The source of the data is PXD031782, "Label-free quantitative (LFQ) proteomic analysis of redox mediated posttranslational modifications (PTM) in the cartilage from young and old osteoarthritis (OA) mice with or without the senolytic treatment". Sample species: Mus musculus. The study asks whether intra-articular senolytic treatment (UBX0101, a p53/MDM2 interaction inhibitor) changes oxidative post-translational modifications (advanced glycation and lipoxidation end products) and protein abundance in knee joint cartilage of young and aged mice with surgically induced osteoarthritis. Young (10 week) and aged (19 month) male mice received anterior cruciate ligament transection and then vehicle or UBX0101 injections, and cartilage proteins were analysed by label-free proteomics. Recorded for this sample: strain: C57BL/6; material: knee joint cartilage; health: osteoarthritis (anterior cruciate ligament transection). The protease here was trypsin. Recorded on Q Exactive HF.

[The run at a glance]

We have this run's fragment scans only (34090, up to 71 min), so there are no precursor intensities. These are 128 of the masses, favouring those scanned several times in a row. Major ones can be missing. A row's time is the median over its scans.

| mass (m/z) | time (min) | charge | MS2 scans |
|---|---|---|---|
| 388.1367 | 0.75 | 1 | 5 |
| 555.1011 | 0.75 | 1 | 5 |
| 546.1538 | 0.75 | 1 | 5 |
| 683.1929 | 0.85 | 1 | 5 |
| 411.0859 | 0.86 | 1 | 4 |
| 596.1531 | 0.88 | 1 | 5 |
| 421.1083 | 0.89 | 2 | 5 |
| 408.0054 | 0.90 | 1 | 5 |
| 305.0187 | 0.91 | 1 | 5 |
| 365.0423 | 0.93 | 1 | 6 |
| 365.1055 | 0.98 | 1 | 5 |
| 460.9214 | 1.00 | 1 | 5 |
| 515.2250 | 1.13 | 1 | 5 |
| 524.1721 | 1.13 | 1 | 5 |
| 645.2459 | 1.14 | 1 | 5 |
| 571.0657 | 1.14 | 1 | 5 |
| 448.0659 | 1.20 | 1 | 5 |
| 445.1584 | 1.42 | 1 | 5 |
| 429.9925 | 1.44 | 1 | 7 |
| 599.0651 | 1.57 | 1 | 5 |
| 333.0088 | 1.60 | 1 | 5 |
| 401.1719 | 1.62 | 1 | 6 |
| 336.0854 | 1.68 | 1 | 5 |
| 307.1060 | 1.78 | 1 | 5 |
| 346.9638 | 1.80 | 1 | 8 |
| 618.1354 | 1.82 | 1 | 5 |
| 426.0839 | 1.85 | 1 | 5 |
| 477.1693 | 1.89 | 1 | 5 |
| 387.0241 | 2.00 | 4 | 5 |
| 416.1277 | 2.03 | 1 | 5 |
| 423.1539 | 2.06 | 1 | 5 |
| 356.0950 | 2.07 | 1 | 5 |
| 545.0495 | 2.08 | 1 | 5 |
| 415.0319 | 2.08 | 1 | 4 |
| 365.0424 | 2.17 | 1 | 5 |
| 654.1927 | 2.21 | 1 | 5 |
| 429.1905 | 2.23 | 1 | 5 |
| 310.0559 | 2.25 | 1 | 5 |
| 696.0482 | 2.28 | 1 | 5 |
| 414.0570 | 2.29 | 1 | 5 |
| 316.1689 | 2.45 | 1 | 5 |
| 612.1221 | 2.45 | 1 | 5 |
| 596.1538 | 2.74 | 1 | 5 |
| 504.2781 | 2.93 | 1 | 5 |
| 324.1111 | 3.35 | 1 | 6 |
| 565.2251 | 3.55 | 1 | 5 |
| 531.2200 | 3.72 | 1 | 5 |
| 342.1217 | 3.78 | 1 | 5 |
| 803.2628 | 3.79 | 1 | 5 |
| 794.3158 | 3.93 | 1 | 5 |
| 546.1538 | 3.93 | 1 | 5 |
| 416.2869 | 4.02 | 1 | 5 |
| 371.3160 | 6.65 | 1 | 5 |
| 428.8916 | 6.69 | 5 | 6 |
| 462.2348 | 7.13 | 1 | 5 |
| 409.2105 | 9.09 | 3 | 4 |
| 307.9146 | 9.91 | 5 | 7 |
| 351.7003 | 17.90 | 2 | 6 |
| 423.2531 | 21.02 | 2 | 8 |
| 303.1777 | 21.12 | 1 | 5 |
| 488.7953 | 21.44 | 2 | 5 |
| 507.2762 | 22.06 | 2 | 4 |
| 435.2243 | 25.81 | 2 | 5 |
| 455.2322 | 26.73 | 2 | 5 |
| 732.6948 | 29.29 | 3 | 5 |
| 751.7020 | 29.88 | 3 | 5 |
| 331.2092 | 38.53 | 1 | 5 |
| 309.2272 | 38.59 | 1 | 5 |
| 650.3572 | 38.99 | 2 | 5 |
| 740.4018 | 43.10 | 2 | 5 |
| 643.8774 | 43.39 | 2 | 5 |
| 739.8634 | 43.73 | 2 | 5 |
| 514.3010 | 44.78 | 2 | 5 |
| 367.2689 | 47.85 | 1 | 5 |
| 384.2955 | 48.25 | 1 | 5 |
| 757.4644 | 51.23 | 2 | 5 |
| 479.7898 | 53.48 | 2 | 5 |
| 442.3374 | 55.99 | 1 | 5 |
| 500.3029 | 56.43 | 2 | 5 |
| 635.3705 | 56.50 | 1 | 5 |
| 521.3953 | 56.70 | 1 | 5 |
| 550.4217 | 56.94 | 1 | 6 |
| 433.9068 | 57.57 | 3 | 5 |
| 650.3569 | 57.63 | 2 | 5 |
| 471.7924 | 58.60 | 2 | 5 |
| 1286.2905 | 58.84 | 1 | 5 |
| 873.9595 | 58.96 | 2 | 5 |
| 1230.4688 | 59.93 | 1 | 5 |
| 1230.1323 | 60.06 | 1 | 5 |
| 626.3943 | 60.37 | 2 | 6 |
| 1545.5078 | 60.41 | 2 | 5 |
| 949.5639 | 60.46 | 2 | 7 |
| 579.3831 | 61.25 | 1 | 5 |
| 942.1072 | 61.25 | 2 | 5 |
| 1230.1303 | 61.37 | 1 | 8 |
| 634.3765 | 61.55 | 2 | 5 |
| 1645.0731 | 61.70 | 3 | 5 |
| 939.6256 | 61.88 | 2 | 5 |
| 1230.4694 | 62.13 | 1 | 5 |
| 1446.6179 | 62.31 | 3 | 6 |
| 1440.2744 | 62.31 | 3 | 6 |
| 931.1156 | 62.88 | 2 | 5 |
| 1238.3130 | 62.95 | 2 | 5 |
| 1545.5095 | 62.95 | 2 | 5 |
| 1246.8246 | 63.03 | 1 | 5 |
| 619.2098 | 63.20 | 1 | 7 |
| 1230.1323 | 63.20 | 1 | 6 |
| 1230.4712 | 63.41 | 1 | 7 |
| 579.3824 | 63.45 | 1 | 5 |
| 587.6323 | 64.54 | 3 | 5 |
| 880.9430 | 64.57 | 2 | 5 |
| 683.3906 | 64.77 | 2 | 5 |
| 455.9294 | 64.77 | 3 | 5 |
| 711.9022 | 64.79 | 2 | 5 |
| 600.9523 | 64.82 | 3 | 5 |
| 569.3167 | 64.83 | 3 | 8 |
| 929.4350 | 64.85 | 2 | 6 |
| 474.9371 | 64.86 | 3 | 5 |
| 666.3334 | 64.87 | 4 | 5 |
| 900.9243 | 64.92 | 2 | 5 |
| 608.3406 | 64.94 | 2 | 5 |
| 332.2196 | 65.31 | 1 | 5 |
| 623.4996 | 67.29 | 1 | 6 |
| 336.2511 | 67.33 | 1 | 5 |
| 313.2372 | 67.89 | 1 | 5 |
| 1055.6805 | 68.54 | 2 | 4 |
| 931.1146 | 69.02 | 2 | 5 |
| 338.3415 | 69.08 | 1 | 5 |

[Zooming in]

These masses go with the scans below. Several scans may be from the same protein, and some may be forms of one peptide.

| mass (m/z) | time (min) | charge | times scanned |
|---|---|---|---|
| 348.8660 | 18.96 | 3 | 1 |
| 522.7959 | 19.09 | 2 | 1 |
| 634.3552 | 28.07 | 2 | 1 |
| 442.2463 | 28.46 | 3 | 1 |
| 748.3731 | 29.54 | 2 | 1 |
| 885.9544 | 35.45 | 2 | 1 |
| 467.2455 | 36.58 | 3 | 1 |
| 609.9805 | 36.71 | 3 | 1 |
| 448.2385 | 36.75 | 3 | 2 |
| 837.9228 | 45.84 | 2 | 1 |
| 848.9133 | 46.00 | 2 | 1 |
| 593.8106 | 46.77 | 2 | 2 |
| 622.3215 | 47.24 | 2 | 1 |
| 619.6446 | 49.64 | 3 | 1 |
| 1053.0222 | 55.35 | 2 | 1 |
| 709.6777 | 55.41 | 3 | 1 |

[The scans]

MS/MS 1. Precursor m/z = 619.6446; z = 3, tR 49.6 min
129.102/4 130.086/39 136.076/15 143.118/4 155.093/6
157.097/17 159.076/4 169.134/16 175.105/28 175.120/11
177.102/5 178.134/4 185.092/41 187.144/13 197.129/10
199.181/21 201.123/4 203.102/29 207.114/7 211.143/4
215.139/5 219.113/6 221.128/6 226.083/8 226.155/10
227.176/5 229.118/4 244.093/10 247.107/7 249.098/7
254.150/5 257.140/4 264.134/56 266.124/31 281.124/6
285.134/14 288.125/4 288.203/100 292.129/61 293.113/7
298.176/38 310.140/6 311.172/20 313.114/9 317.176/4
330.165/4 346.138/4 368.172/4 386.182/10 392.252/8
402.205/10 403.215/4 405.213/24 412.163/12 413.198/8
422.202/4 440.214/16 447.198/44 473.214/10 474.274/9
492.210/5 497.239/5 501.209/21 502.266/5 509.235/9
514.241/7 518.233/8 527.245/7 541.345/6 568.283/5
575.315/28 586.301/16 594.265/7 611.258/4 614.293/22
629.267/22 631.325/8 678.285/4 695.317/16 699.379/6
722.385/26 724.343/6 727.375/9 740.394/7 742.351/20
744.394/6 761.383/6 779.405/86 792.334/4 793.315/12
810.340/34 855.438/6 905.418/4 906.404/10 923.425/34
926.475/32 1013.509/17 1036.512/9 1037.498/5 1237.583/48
Marked peaks:
ion	m/z
y1 +R	175.120
y2 +L	288.203
y5 +TAD	575.315
y6 +F	722.385
y7 +G	779.405
y8 +F	926.475
y9 +S	1013.509
b2 +(cam)-AY	292.129
b3 +L	405.213
b4 +P	502.266
a2	264.134
a4	474.274
internal-PVN	311.172
internal-PVNE	440.214
internal-PVNES	527.245
imm(Y)	136.076
Top candidate: (cam)-AYLPVNESFGFTADLR - 0.75
From: Elongation factor 2 (Eef2, P58252), if the peptide is right

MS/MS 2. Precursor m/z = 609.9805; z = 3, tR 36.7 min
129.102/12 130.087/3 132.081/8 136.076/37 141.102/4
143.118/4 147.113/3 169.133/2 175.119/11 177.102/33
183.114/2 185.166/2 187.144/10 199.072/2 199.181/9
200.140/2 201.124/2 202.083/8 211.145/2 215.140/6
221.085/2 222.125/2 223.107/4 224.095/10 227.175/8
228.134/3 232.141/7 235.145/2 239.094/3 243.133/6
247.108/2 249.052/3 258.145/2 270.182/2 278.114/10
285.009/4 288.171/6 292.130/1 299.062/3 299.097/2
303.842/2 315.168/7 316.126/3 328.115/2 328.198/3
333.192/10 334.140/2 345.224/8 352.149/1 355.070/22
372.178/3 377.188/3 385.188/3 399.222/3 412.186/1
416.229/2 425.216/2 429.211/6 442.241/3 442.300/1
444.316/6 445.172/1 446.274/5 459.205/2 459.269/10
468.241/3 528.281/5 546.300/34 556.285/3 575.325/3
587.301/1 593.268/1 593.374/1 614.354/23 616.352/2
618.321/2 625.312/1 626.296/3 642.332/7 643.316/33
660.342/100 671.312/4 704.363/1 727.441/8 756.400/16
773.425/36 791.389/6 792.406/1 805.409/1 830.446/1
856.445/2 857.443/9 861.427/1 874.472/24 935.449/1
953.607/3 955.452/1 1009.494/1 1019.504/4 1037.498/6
Marked peaks:
ion	m/z
y1 +R	175.119
y2 +G	232.141
y3 +L	345.224
y4 +N	459.269
y5 +S	546.300
y6 +N	660.342
y7 +L	773.425
y8 +T	874.472
b2 +(cam)-FK	333.192
b3 +I	446.274
b4 +E	575.325
b5 +E	704.363
b6 +S	791.389
y3-NH3	328.198
y4-NH3	442.241
y6-H2O	642.332
y6-NH3	643.316
y7-NH3	756.400
y8-NH3	857.443
b8-H2O	1037.498
a1	177.102
internal-TL-CO	187.144
internal-LN-CO	200.140
internal-NS	202.083
internal-TL	215.140
internal-LN	228.134
internal-IE	243.133
internal-LNS	315.168
internal-NSN	316.126
internal-SYT-H2O	334.140
internal-SYT	352.149
internal-IEE	372.178
internal-LNSN	429.211
internal-IEES	459.205
imm(Y)	136.076
Top candidate: (cam)-FKIEESYTLNSNLGR - 0.70
From: Leukocyte elastase inhibitor A (Serpinb1a, Q9D154), if the peptide is right

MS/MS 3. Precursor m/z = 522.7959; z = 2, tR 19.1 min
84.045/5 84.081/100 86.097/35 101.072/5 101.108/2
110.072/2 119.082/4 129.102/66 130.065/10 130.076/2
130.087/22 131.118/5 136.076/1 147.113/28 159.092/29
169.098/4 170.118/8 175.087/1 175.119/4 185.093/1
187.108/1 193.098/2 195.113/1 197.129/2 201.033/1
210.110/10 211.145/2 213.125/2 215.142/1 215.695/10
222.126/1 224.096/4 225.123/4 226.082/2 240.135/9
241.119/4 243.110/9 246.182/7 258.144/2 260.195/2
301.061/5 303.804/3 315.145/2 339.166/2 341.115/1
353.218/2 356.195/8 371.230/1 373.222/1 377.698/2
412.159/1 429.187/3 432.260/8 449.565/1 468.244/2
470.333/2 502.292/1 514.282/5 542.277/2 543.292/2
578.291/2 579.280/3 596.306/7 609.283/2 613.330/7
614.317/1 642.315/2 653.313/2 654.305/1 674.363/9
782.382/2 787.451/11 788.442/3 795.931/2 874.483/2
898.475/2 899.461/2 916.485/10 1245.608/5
Marked peaks:
ion	m/z
y1 +K	147.113
y2 +V	246.182
y3 +W	432.260
y5 +NQ	674.363
y6 +I	787.451
y7 +E	916.485
b2 +KE	258.144
b3 +I	371.230
b5 +NQ	613.330
b7 +WV	898.475
y1-H2O	129.102
y1-NH3	130.087
y4-NH3	543.292
y7-NH3	899.461
b2-H2O	240.135
b2-NH3	241.119
b3-H2O	353.218
b4-NH3	468.244
b5-NH3	596.306
b6-NH3	782.382
a1	101.108
prec-NH3++	514.282
internal-INQ	356.195
internal-NQW	429.187
imm(E-H2O)	84.045
imm(K-NH3)	84.081
imm(L/I)	86.097
imm(Q)	101.072
imm(W)	159.092
Top candidate: KEINQWVK - 0.99
From: Leukocyte elastase inhibitor A (Serpinb1a, Q9D154) (or a close relative)

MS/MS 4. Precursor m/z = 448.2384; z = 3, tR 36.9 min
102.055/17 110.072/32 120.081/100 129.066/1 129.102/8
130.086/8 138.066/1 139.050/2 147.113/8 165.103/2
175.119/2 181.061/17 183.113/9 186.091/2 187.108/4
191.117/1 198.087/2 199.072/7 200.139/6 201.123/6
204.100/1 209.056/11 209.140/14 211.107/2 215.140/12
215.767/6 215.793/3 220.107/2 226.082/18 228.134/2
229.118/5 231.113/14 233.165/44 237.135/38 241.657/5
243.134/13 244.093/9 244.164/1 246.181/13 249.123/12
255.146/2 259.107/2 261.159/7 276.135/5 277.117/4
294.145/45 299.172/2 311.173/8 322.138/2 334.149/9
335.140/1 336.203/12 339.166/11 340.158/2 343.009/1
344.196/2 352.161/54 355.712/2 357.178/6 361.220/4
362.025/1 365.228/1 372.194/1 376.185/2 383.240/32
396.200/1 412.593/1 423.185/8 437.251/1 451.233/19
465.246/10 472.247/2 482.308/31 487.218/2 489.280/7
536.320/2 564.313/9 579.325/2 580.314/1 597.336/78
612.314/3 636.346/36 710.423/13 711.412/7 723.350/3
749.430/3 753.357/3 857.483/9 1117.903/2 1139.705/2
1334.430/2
Marked peaks:
ion	m/z
y1 +K	147.113
y2 +V	246.181
y3 +H	383.240
y4 +V	482.308
y4++	241.657
y5 +D	597.336
y5++	299.172
y6 +I	710.423
y6++	355.712
y7 +F	857.483
b2 +EN	244.093
b3 +L	357.178
y1-H2O	129.102
y1-NH3	130.086
y3-H2O	365.228
y5-H2O	579.325
y5-NH3	580.314
b2-H2O	226.082
b3-H2O	339.166
a1	102.055
internal-NL-CO	200.139
internal-ID-CO	201.123
internal-VH-CO	209.140
internal-LE-CO	215.140
internal-NL	228.134
internal-ID	229.118
internal-FI-CO	233.165
internal-VH	237.135
internal-LE	243.134
internal-EF-CO	249.123
internal-EF-H2O	259.107
internal-FI	261.159
internal-EF	277.117
internal-VHV	336.203
internal-DVH	352.161
internal-FID	376.185
internal-DVHV	451.233
internal-IDVH	465.246
imm(H)	110.072
imm(F)	120.081
Top candidate: ENLEFIDVHVK - 0.99
From: Leukocyte elastase inhibitor A (Serpinb1a, Q9D154)

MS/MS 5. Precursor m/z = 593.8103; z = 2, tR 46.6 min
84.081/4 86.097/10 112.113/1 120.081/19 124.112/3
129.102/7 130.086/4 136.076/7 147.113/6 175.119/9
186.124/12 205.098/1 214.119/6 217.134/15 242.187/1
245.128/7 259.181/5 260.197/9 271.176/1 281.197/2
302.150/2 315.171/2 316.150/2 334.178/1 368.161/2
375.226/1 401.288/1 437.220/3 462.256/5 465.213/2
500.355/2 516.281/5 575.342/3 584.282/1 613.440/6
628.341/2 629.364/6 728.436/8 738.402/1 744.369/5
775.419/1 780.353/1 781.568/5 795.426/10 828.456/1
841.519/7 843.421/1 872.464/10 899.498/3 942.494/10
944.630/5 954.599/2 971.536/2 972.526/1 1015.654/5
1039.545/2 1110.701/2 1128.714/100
Marked peaks:
ion	m/z
y1 +K	147.113
y2 +L	260.197
y3 +D	375.226
y4 +S	462.256
y5 +I	575.342
y6 +Y	738.402
y7 +G	795.426
y8 +F	942.494
y9 +P	1039.545
b2 +FP	245.128
y1-H2O	129.102
y1-NH3	130.086
y2-H2O	242.187
a2	217.134
internal-PFG	302.150
internal-ISD	316.150
internal-GYI	334.178
internal-FGY	368.161
internal-PFGY	465.213
imm(K-NH3)	84.081
imm(L/I)	86.097
imm(F)	120.081
imm(Y)	136.076
Top candidate: FPFGYISDLK - 0.99
From: Leukocyte elastase inhibitor A (Serpinb1a, Q9D154) (or a close relative)

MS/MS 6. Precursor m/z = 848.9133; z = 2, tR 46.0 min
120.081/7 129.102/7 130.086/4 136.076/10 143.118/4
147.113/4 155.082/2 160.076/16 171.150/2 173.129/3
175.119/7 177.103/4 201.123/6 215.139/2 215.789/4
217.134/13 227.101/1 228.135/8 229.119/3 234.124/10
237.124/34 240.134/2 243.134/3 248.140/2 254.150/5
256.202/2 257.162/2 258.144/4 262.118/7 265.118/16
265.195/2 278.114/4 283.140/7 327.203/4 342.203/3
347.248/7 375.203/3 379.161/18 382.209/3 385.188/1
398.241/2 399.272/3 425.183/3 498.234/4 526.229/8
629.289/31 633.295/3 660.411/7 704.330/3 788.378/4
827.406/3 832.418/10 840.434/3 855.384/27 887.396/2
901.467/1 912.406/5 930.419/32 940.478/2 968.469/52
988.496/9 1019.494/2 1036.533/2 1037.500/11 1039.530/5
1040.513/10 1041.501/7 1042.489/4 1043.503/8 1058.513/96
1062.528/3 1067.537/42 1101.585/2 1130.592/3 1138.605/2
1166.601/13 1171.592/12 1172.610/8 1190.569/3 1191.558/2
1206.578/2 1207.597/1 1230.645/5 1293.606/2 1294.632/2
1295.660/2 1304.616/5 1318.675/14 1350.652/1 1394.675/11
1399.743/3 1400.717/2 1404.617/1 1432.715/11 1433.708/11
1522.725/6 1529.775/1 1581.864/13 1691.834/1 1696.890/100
Marked peaks:
ion	m/z
y1 +K	147.113
y9	1058.513
y10 +L	1171.592
y11 +F	1318.675
y12 +N	1432.715
b2 +TY	265.118
b3 +N	379.161
b4 +F	526.229
b7 +LPE(na)	887.396
y1-H2O	129.102
y1-NH3	130.086
y2-H2O	257.162
y2-NH3	258.144
y9-H2O	1040.513
a2	237.124
a4	498.234
internal-NFL	375.203
internal-YNF	425.183
imm(F)	120.081
imm(Y)	136.076
y12 13C	1433.708
Top candidate: TYNFLPEYLASTQK + a sodium ion in place of a proton (+21.982 Da) (site open) - 0.40
From: Leukocyte elastase inhibitor A (Serpinb1a, Q9D154), if the peptide is right

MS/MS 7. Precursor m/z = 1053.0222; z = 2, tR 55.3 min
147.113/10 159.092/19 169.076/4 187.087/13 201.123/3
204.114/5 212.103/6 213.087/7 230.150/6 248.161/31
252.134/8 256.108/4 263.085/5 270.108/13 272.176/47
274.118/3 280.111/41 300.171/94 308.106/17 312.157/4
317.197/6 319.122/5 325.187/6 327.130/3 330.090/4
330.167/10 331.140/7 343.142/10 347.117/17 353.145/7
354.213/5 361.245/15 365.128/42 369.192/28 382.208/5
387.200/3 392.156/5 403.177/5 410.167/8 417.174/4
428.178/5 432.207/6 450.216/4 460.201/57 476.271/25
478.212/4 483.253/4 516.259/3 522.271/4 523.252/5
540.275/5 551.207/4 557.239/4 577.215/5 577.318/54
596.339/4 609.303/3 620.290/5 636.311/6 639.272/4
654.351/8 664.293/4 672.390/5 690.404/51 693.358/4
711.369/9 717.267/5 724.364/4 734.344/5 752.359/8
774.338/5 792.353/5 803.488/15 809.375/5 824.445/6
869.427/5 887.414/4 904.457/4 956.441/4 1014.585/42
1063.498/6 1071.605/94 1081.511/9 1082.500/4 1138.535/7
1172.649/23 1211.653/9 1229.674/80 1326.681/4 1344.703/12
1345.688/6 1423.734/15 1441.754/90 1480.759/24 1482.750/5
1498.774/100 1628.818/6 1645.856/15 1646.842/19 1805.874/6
Marked peaks:
ion	m/z
y1 +K	147.113
y2 +T	248.161
y3 +I	361.245
y4 +D	476.271
y5 +T	577.318
y6 +L	690.404
y7 +I	803.488
y9 +PN	1014.585
y10 +G	1071.605
y11 +T	1172.649
y12 +G	1229.674
y13 +D	1344.703
y14 +P	1441.754
y15 +G	1498.774
y16 +F	1645.856
y17 +C(cam)	1805.874
b2 +IW	300.171
b3 +C(cam)	460.201
b5 +FG	664.293
y2-H2O	230.150
y6-H2O	672.390
y12-H2O	1211.653
y13-H2O	1326.681
y14-H2O	1423.734
y15-H2O	1480.759
y16-NH3	1628.818
a2	272.176
a3	432.207
internal-PN	212.103
internal-PD	213.087
internal-GPD	270.108
internal-C(cam)F-CO	280.111
internal-C(cam)F	308.106
internal-LTD-H2O	312.157
internal-WC(cam)-CO	319.122
internal-PNI	325.187
internal-GPDG	327.130
internal-LTD	330.167
internal-WC(cam)	347.117
internal-C(cam)FG	365.128
internal-GPNI	382.208
internal-FGPD	417.174
internal-PDGTG	428.178
internal-WC(cam)FG	551.207
imm(W)	159.092
Top candidate: IWC(cam)FGPDGTGPNILTDITK - 0.99
From: Elongation factor 2 (Eef2, P58252)

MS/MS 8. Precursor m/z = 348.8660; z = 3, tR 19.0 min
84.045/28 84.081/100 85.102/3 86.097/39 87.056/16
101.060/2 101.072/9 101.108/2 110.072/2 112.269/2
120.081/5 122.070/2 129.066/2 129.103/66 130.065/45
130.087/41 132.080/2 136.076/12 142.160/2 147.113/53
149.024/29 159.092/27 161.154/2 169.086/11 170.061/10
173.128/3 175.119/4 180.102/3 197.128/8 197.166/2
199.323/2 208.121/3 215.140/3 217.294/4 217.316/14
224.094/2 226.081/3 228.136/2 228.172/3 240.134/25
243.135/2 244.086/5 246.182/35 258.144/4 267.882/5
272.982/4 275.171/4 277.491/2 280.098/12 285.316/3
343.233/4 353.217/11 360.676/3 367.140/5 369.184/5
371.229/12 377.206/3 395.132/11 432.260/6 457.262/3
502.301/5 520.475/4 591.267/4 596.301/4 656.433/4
Same neutral mass as scan 3, in a different charge state and at about the same time. Recurring here: scan 3's b2, b3, y1, y2 and y3.
Marked peaks:
ion	m/z
y1 +K	147.113
y2 +V	246.182
y3 +W	432.260
b2 +KE	258.144
b3 +I	371.229
y1-H2O	129.103
y1-NH3	130.087
y2-H2O	228.172
y3-NH3++	208.121
b2-H2O	240.134
b3-H2O	353.217
b5-NH3	596.301
a1	101.108
a3	343.233
imm(E-H2O)	84.045
imm(K-NH3)	84.081
imm(L/I)	86.097
imm(N)	87.056
imm(Q)	101.072
imm(W)	159.092
Top candidate: KEINQWVK - 0.99
From: Leukocyte elastase inhibitor A (Serpinb1a, Q9D154) (or a close relative)

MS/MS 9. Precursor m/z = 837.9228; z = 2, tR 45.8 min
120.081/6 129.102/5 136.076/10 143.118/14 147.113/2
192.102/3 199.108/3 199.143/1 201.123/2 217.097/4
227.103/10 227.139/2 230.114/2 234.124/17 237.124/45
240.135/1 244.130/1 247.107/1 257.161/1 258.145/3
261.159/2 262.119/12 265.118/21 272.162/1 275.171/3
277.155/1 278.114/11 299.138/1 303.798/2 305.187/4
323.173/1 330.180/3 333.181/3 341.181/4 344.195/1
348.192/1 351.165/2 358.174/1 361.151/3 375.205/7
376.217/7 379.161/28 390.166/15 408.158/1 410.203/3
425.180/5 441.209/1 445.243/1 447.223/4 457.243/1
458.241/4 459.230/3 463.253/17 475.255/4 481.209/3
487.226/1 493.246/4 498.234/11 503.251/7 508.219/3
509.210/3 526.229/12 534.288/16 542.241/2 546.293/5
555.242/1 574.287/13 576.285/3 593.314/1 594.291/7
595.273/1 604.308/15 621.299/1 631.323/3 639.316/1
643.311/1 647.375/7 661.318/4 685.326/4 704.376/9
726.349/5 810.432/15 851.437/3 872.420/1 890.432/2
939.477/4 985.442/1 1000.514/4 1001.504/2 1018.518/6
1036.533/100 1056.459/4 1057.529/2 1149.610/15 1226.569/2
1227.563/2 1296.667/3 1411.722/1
Marked peaks:
ion	m/z
y1 +K	147.113
y2 +Q	275.171
y3 +T	376.217
y4 +S	463.253
y5 +A	534.288
y6 +L	647.375
y7 +Y	810.432
y8 +E	939.477
y9 +P	1036.533
y10 +L	1149.610
y11 +F	1296.667
b2 +TY	265.118
b3 +N	379.161
b4 +F	526.229
b5 +L	639.316
y1-H2O	129.102
y2-H2O	257.161
y2-NH3	258.145
y4-H2O	445.243
y9-H2O	1018.518
b2-H2O	247.107
b3-H2O	361.151
b4-H2O	508.219
b4-NH3	509.210
b5-H2O	621.299
a2	237.124
a3	351.165
a4	498.234
internal-PE-CO	199.108
internal-PE	227.103
internal-TQ	230.114
internal-NF-CO	234.124
internal-FL	261.159
internal-NF	262.119
internal-LAS	272.162
internal-YL	277.155
internal-YN	278.114
internal-YLA	348.192
internal-NFL	375.205
internal-PEY	390.166
internal-YNF	425.180
internal-LPEY	503.251
internal-PEYLA	574.287
internal-PEYLAS	661.318
imm(F)	120.081
imm(Y)	136.076
Top candidate: TYNFLPEYLASTQK - 0.99
From: Leukocyte elastase inhibitor A (Serpinb1a, Q9D154)

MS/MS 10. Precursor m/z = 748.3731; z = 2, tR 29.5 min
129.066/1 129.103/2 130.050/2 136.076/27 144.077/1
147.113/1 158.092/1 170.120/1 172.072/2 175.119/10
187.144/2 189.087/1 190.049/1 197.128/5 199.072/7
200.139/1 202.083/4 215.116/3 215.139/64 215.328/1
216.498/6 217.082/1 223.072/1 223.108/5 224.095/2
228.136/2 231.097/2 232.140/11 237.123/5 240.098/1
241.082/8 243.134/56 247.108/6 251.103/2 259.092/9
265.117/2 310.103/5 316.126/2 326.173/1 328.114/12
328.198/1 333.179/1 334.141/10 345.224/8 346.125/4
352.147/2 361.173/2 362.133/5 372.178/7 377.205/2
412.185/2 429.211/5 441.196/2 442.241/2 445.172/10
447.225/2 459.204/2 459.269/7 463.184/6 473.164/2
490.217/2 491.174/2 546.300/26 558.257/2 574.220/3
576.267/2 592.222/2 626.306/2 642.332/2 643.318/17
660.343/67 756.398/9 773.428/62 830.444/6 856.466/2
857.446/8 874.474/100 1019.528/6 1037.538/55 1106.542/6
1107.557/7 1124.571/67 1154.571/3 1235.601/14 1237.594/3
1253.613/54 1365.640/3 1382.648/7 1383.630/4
Marked peaks:
ion	m/z
y1 +R	175.119
y2 +G	232.140
y3 +L	345.224
y4 +N	459.269
y5 +S	546.300
y6 +N	660.343
y7 +L	773.428
y8 +T	874.474
y9 +Y	1037.538
y10 +S	1124.571
y11 +E	1253.613
y12 +E	1382.648
b2 +IE	243.134
b3 +E	372.178
b4 +S	459.204
y1-NH3	158.092
y2-NH3	215.116
y3-NH3	328.198
y4-NH3	442.241
y6-H2O	642.332
y6-NH3	643.318
y7-NH3	756.398
y8-H2O	856.466
y8-NH3	857.446
y9-H2O	1019.528
y11-H2O	1235.601
y12-NH3	1365.640
b4-H2O	441.196
a2	215.139
internal-ES-CO	189.087
internal-ES-H2O	199.072
internal-LN-CO	200.139
internal-NS	202.083
internal-ES	217.082
internal-SY-CO	223.108
internal-LN	228.136
internal-EE-CO	231.097
internal-YT-CO	237.123
internal-EE-H2O	241.082
internal-YT-H2O	247.108
internal-SY	251.103
internal-EE	259.092
internal-YT	265.117
internal-NSN	316.126
internal-EES-H2O	328.114
internal-EES	346.125
internal-LNSN	429.211
imm(Y)	136.076
Top candidate: IEESYTLNSNLGR - 0.99
From: Leukocyte elastase inhibitor A (Serpinb1a, Q9D154)

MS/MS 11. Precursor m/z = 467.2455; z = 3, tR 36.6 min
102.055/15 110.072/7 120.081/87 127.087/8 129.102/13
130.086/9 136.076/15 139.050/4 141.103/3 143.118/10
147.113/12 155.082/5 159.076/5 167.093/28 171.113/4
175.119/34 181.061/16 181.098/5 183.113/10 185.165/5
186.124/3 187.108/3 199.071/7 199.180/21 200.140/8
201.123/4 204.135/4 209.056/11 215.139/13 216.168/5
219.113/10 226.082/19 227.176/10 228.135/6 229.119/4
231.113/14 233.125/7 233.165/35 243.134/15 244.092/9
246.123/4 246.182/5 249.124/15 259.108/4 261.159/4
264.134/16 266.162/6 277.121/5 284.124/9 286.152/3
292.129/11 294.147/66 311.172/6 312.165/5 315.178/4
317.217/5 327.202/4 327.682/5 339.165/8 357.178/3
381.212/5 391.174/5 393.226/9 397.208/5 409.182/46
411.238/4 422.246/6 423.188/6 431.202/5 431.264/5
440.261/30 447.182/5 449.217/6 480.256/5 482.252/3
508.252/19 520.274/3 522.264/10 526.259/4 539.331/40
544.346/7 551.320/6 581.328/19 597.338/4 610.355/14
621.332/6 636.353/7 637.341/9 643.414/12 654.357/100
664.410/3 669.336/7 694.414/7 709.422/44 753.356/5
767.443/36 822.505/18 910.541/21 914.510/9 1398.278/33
Against scan 4, the neutral mass is about 57.02 Da heavier. Shared peaks include scan 4's b2, b3, y1 and y2. Shifted by that mass, divided by the ion's charge: that scan's y3 to 440.261, y4 to 539.331, y5 to 654.357, y5++ to 327.682, y6 to 767.443.
Marked peaks:
ion	m/z
y1 +K	147.113
y2 +V	246.182
y3 +H(cam)	440.261
y4 +V	539.331
y5 +D	654.357
y5++	327.682
y6 +I	767.443
y7 +F	914.510
b2 +EN	244.092
b3 +L	357.178
y1-H2O	129.102
y1-NH3	130.086
y5-H2O	636.353
b2-H2O	226.082
b3-H2O	339.165
a1	102.055
internal-VH(cam)V	393.226
internal-DVH(cam)	409.182
internal-DVH(cam)V	508.252
internal-IDVH(cam)	522.264
imm(H)	110.072
imm(F)	120.081
Top candidate: ENLEFIDVH(cam)VK - 0.90
From: Leukocyte elastase inhibitor A (Serpinb1a, Q9D154)

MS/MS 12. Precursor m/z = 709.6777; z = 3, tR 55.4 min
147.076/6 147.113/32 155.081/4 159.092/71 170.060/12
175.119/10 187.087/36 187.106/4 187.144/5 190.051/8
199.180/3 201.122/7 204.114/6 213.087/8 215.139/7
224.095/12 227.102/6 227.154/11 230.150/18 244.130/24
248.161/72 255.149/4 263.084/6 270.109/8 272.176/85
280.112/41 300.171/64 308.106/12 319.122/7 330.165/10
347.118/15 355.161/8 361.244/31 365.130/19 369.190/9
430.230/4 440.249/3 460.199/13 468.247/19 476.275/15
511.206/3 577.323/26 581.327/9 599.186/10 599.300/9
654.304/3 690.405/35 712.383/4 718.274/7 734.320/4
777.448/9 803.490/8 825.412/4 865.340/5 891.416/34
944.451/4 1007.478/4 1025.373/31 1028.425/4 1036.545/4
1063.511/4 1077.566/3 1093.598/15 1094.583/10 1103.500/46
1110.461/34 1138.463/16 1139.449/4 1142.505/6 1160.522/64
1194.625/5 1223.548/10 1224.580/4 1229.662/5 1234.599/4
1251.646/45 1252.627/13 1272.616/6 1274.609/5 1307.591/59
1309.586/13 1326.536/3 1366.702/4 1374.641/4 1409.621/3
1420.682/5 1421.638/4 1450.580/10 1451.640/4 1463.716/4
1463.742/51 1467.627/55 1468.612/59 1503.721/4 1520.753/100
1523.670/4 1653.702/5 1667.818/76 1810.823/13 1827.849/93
Marked peaks: none
Top candidate: unidentified

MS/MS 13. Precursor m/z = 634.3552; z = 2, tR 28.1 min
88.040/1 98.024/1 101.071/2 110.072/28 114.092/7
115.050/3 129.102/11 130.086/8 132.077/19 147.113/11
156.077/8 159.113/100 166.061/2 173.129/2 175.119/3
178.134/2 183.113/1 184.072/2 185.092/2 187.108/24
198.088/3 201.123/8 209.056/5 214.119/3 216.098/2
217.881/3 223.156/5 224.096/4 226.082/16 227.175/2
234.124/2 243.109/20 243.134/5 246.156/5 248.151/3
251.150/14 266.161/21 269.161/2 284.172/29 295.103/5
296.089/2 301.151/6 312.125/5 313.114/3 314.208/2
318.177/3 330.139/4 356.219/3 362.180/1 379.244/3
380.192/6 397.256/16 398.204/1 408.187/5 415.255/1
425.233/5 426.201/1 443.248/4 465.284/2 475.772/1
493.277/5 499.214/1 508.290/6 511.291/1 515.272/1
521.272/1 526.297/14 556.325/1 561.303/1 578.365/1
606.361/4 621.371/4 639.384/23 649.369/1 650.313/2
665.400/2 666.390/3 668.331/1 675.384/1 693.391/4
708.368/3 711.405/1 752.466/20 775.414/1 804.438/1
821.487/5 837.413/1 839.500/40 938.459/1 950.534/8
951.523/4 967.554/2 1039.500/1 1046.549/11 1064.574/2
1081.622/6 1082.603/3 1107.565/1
Marked peaks:
ion	m/z
y1 +K	147.113
y2 +H	284.172
y3 +L	397.256
y4 +E	526.297
y5 +L	639.384
y6 +L	752.466
y7 +S	839.500
y8 +Q	967.554
b2 +SV	187.108
b3 +N	301.151
b10++	561.303
y1-H2O	129.102
y1-NH3	130.086
y2-H2O	266.161
y3-H2O	379.244
y4-H2O	508.290
y5-H2O	621.371
y7-H2O	821.487
y8-NH3	950.534
y8-NH3++	475.772
y9-NH3	1064.574
b5-NH3	499.214
a2	159.113
internal-SL-CO	173.129
internal-SL-H2O	183.113
internal-QS-H2O	198.088
internal-SL	201.123
internal-VN	214.119
internal-QS	216.098
internal-LH-CO	223.156
internal-LL	227.175
internal-NQ	243.109
internal-LE	243.134
internal-LH	251.150
internal-SLL	314.208
internal-NQS	330.139
internal-LLE	356.219
internal-ELH-H2O	362.180
internal-ELH	380.192
internal-SLLE	443.248
internal-LELH	493.277
imm(Q)	101.071
imm(H)	110.072
Top candidate: SVNQSLLELHK - 0.99
From: Ferritin heavy chain (Fth1, P09528)
Looks chimeric with: EVTTEFTVDAR (2+), giving y1 175.119, y2 246.156, y6 708.368, y7 837.413, y8 938.459, y9 1039.500

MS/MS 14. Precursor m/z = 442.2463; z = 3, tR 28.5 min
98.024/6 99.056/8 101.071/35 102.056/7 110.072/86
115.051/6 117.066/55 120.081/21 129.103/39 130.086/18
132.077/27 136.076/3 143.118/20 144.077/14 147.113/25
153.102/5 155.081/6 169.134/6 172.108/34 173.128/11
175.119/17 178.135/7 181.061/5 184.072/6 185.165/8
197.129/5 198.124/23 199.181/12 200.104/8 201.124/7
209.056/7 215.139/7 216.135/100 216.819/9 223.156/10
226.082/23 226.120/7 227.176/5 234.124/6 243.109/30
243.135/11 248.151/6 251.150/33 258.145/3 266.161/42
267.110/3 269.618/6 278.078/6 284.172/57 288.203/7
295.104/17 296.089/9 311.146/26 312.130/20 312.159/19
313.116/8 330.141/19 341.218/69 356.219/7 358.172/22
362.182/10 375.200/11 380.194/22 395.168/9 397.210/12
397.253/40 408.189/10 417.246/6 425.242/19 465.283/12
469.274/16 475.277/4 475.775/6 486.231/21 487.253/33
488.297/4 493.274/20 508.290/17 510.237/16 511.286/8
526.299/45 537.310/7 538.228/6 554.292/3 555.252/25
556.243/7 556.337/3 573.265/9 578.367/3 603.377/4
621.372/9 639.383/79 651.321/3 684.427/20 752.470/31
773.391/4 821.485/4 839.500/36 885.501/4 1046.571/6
Against scan 13, this peptide measures about 57.02 Da heavier. Recurring here: that scan's y1, y2, y3, y4, y5, y6 and y7. Moved by the same mass: scan 13's b3 to 358.172.
Marked peaks:
ion	m/z
y1 +K	147.113
y2 +H	284.172
y3 +L	397.253
y4 +E	526.299
y5 +L	639.383
y6 +L	752.470
y7 +S	839.500
b3 +(cam)-SVN	358.172
b4 +Q	486.231
b5 +S	573.265
y1-H2O	129.103
y1-NH3	130.086
y2-H2O	266.161
y4-H2O	508.290
y5-H2O	621.372
y7-H2O	821.485
y8-H2O++	475.277
b2-H2O	226.120
b5-H2O	555.252
a1	117.066
a2	216.135
internal-SL-CO	173.128
internal-LL-CO	199.181
internal-SL	201.124
internal-LE-CO	215.139
internal-LH-CO	223.156
internal-LL	227.176
internal-NQ	243.109
internal-LE	243.135
internal-LH	251.150
internal-NQS-H2O	312.130
internal-NQS	330.141
internal-LLE	356.219
internal-ELH-H2O	362.182
internal-ELH	380.194
internal-LELH	493.274
imm(Q)	101.071
imm(E)	102.056
imm(H)	110.072
Top candidate: (cam)-SVNQSLLELHK - 0.75
From: Ferritin heavy chain (Fth1, P09528), if the peptide is right

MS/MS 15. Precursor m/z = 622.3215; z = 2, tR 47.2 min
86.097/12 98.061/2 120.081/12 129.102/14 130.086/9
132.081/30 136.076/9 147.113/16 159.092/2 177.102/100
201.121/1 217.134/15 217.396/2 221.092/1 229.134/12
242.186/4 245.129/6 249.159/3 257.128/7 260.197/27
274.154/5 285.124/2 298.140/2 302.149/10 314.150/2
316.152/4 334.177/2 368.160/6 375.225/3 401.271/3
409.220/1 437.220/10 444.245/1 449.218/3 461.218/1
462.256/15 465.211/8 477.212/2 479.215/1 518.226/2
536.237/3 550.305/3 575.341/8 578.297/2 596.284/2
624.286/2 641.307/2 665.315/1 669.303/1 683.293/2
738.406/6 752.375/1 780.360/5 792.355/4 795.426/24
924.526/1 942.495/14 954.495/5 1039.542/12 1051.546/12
Relative to scan 5, this peptide measures about 57.02 Da heavier. Recurring here: scan 5's y2, y3, y4, y5, y6, y7, y8 and y9. Moved by the same mass: scan 5's b2 to 302.149.
Marked peaks:
ion	m/z
y1 +K	147.113
y2 +L	260.197
y3 +D	375.225
y4 +S	462.256
y5 +I	575.341
y6 +Y	738.406
y7 +G	795.426
y8 +F	942.495
y9 +P	1039.542
b2 +(cam)-FP	302.149
b3 +F	449.218
b5 +GY	669.303
y1-H2O	129.102
y1-NH3	130.086
y2-H2O	242.186
y4-H2O	444.245
a1	177.102
a2	274.154
a5	641.307
internal-IS	201.121
internal-PF-CO	217.134
internal-GY	221.092
internal-PF	245.129
internal-ISD-H2O	298.140
internal-ISD	316.152
internal-GYI	334.177
internal-FGY	368.160
internal-PFGY	465.211
internal-YISD	479.215
internal-PFGYI	578.297
imm(L/I)	86.097
imm(F)	120.081
imm(Y)	136.076
Top candidate: (cam)-FPFGYISDLK - 0.85
From: Leukocyte elastase inhibitor A (Serpinb1a, Q9D154) (or a close relative)

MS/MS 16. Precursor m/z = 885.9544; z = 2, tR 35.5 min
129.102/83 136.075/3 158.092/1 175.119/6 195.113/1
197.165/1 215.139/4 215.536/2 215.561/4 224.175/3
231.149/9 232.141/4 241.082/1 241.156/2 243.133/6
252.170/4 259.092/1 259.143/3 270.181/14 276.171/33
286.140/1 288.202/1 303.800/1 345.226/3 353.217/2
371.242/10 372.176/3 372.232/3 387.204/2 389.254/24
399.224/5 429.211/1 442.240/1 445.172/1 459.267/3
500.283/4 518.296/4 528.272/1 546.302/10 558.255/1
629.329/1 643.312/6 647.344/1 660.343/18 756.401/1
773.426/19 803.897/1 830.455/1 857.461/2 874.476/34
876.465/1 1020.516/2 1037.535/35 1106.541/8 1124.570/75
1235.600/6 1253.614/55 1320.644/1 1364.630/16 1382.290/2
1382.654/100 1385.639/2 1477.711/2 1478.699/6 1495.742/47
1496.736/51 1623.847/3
Relative to scan 10, the neutral mass is about 275.16 Da heavier. Recurring here: that scan's y5, y6, y7, y8, y9, y10, y11 and y12. Shifted by that mass: that scan's b2 to 518.296 (b4 here), b3 to 647.344 (b5 here).
Marked peaks:
ion	m/z
y1 +R	175.119
y2 +G	232.141
y3 +L	345.226
y4 +N	459.267
y5 +S	546.302
y6 +N	660.343
y7 +L	773.426
y8 +T	874.476
y9 +Y	1037.535
y10 +S	1124.570
y11 +E	1253.614
y12 +E	1382.654
y13 +I	1495.742
y14 +K	1623.847
b2 +FK	276.171
b3 +I	389.254
b4 +E	518.296
b5 +E	647.344
y1-NH3	158.092
y4-NH3	442.240
y6-NH3	643.312
y7-NH3	756.401
y9-NH3	1020.516
y11-H2O	1235.600
b2-NH3	259.143
b3-H2O	371.242
b3-NH3	372.232
b4-H2O	500.283
b5-H2O	629.329
internal-TL	215.139
internal-EE-H2O	241.082
internal-IE	243.133
internal-EE	259.092
internal-IEE	372.176
internal-LNSN	429.211
imm(Y)	136.075
y13 13C	1496.736
Top candidate: FKIEESYTLNSNLGR - 0.99
From: Leukocyte elastase inhibitor A (Serpinb1a, Q9D154)

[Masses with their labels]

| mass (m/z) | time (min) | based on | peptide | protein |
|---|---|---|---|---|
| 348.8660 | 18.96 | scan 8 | KEINQWVK | Serpinb1a (or a close relative) |
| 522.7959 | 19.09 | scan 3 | KEINQWVK | Serpinb1a (or a close relative) |
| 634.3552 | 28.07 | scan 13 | SVNQSLLELHK | Fth1 |
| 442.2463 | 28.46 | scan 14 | (cam)-SVNQSLLELHK (uncertain) | Fth1, if the peptide is right |
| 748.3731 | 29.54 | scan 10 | IEESYTLNSNLGR | Serpinb1a |
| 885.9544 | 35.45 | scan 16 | FKIEESYTLNSNLGR | Serpinb1a |
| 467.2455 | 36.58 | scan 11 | ENLEFIDVH(cam)VK | Serpinb1a |
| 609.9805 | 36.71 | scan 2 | (cam)-FKIEESYTLNSNLGR (uncertain) | Serpinb1a, if the peptide is right |
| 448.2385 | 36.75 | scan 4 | ENLEFIDVHVK | Serpinb1a |
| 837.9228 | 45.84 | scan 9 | TYNFLPEYLASTQK | Serpinb1a |
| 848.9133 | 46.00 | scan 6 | TYNFLPEYLASTQK + a sodium ion in place of a proton (+21.982 Da) (site open) (only a guess) | Serpinb1a, if the peptide is right |
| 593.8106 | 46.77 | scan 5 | FPFGYISDLK | Serpinb1a (or a close relative) |
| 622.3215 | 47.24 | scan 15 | (cam)-FPFGYISDLK | Serpinb1a (or a close relative) |
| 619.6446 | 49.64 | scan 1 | (cam)-AYLPVNESFGFTADLR (uncertain) | Eef2, if the peptide is right |
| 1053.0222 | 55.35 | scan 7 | IWC(cam)FGPDGTGPNILTDITK | Eef2 |
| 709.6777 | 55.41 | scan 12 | no label | - |

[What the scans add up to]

- Scans 3, 4, 5, 8, 9, 10, 11, 15 and 16: 6 peptides of Leukocyte elastase inhibitor A (Serpinb1a, Q9D154). These scans cover residues 97-110, 130-137, 204-213, 262-272 and 276-290 of its 379 residues. 2 of the peptides could also come from a close relative. Scans 2 and 6 may belong here too.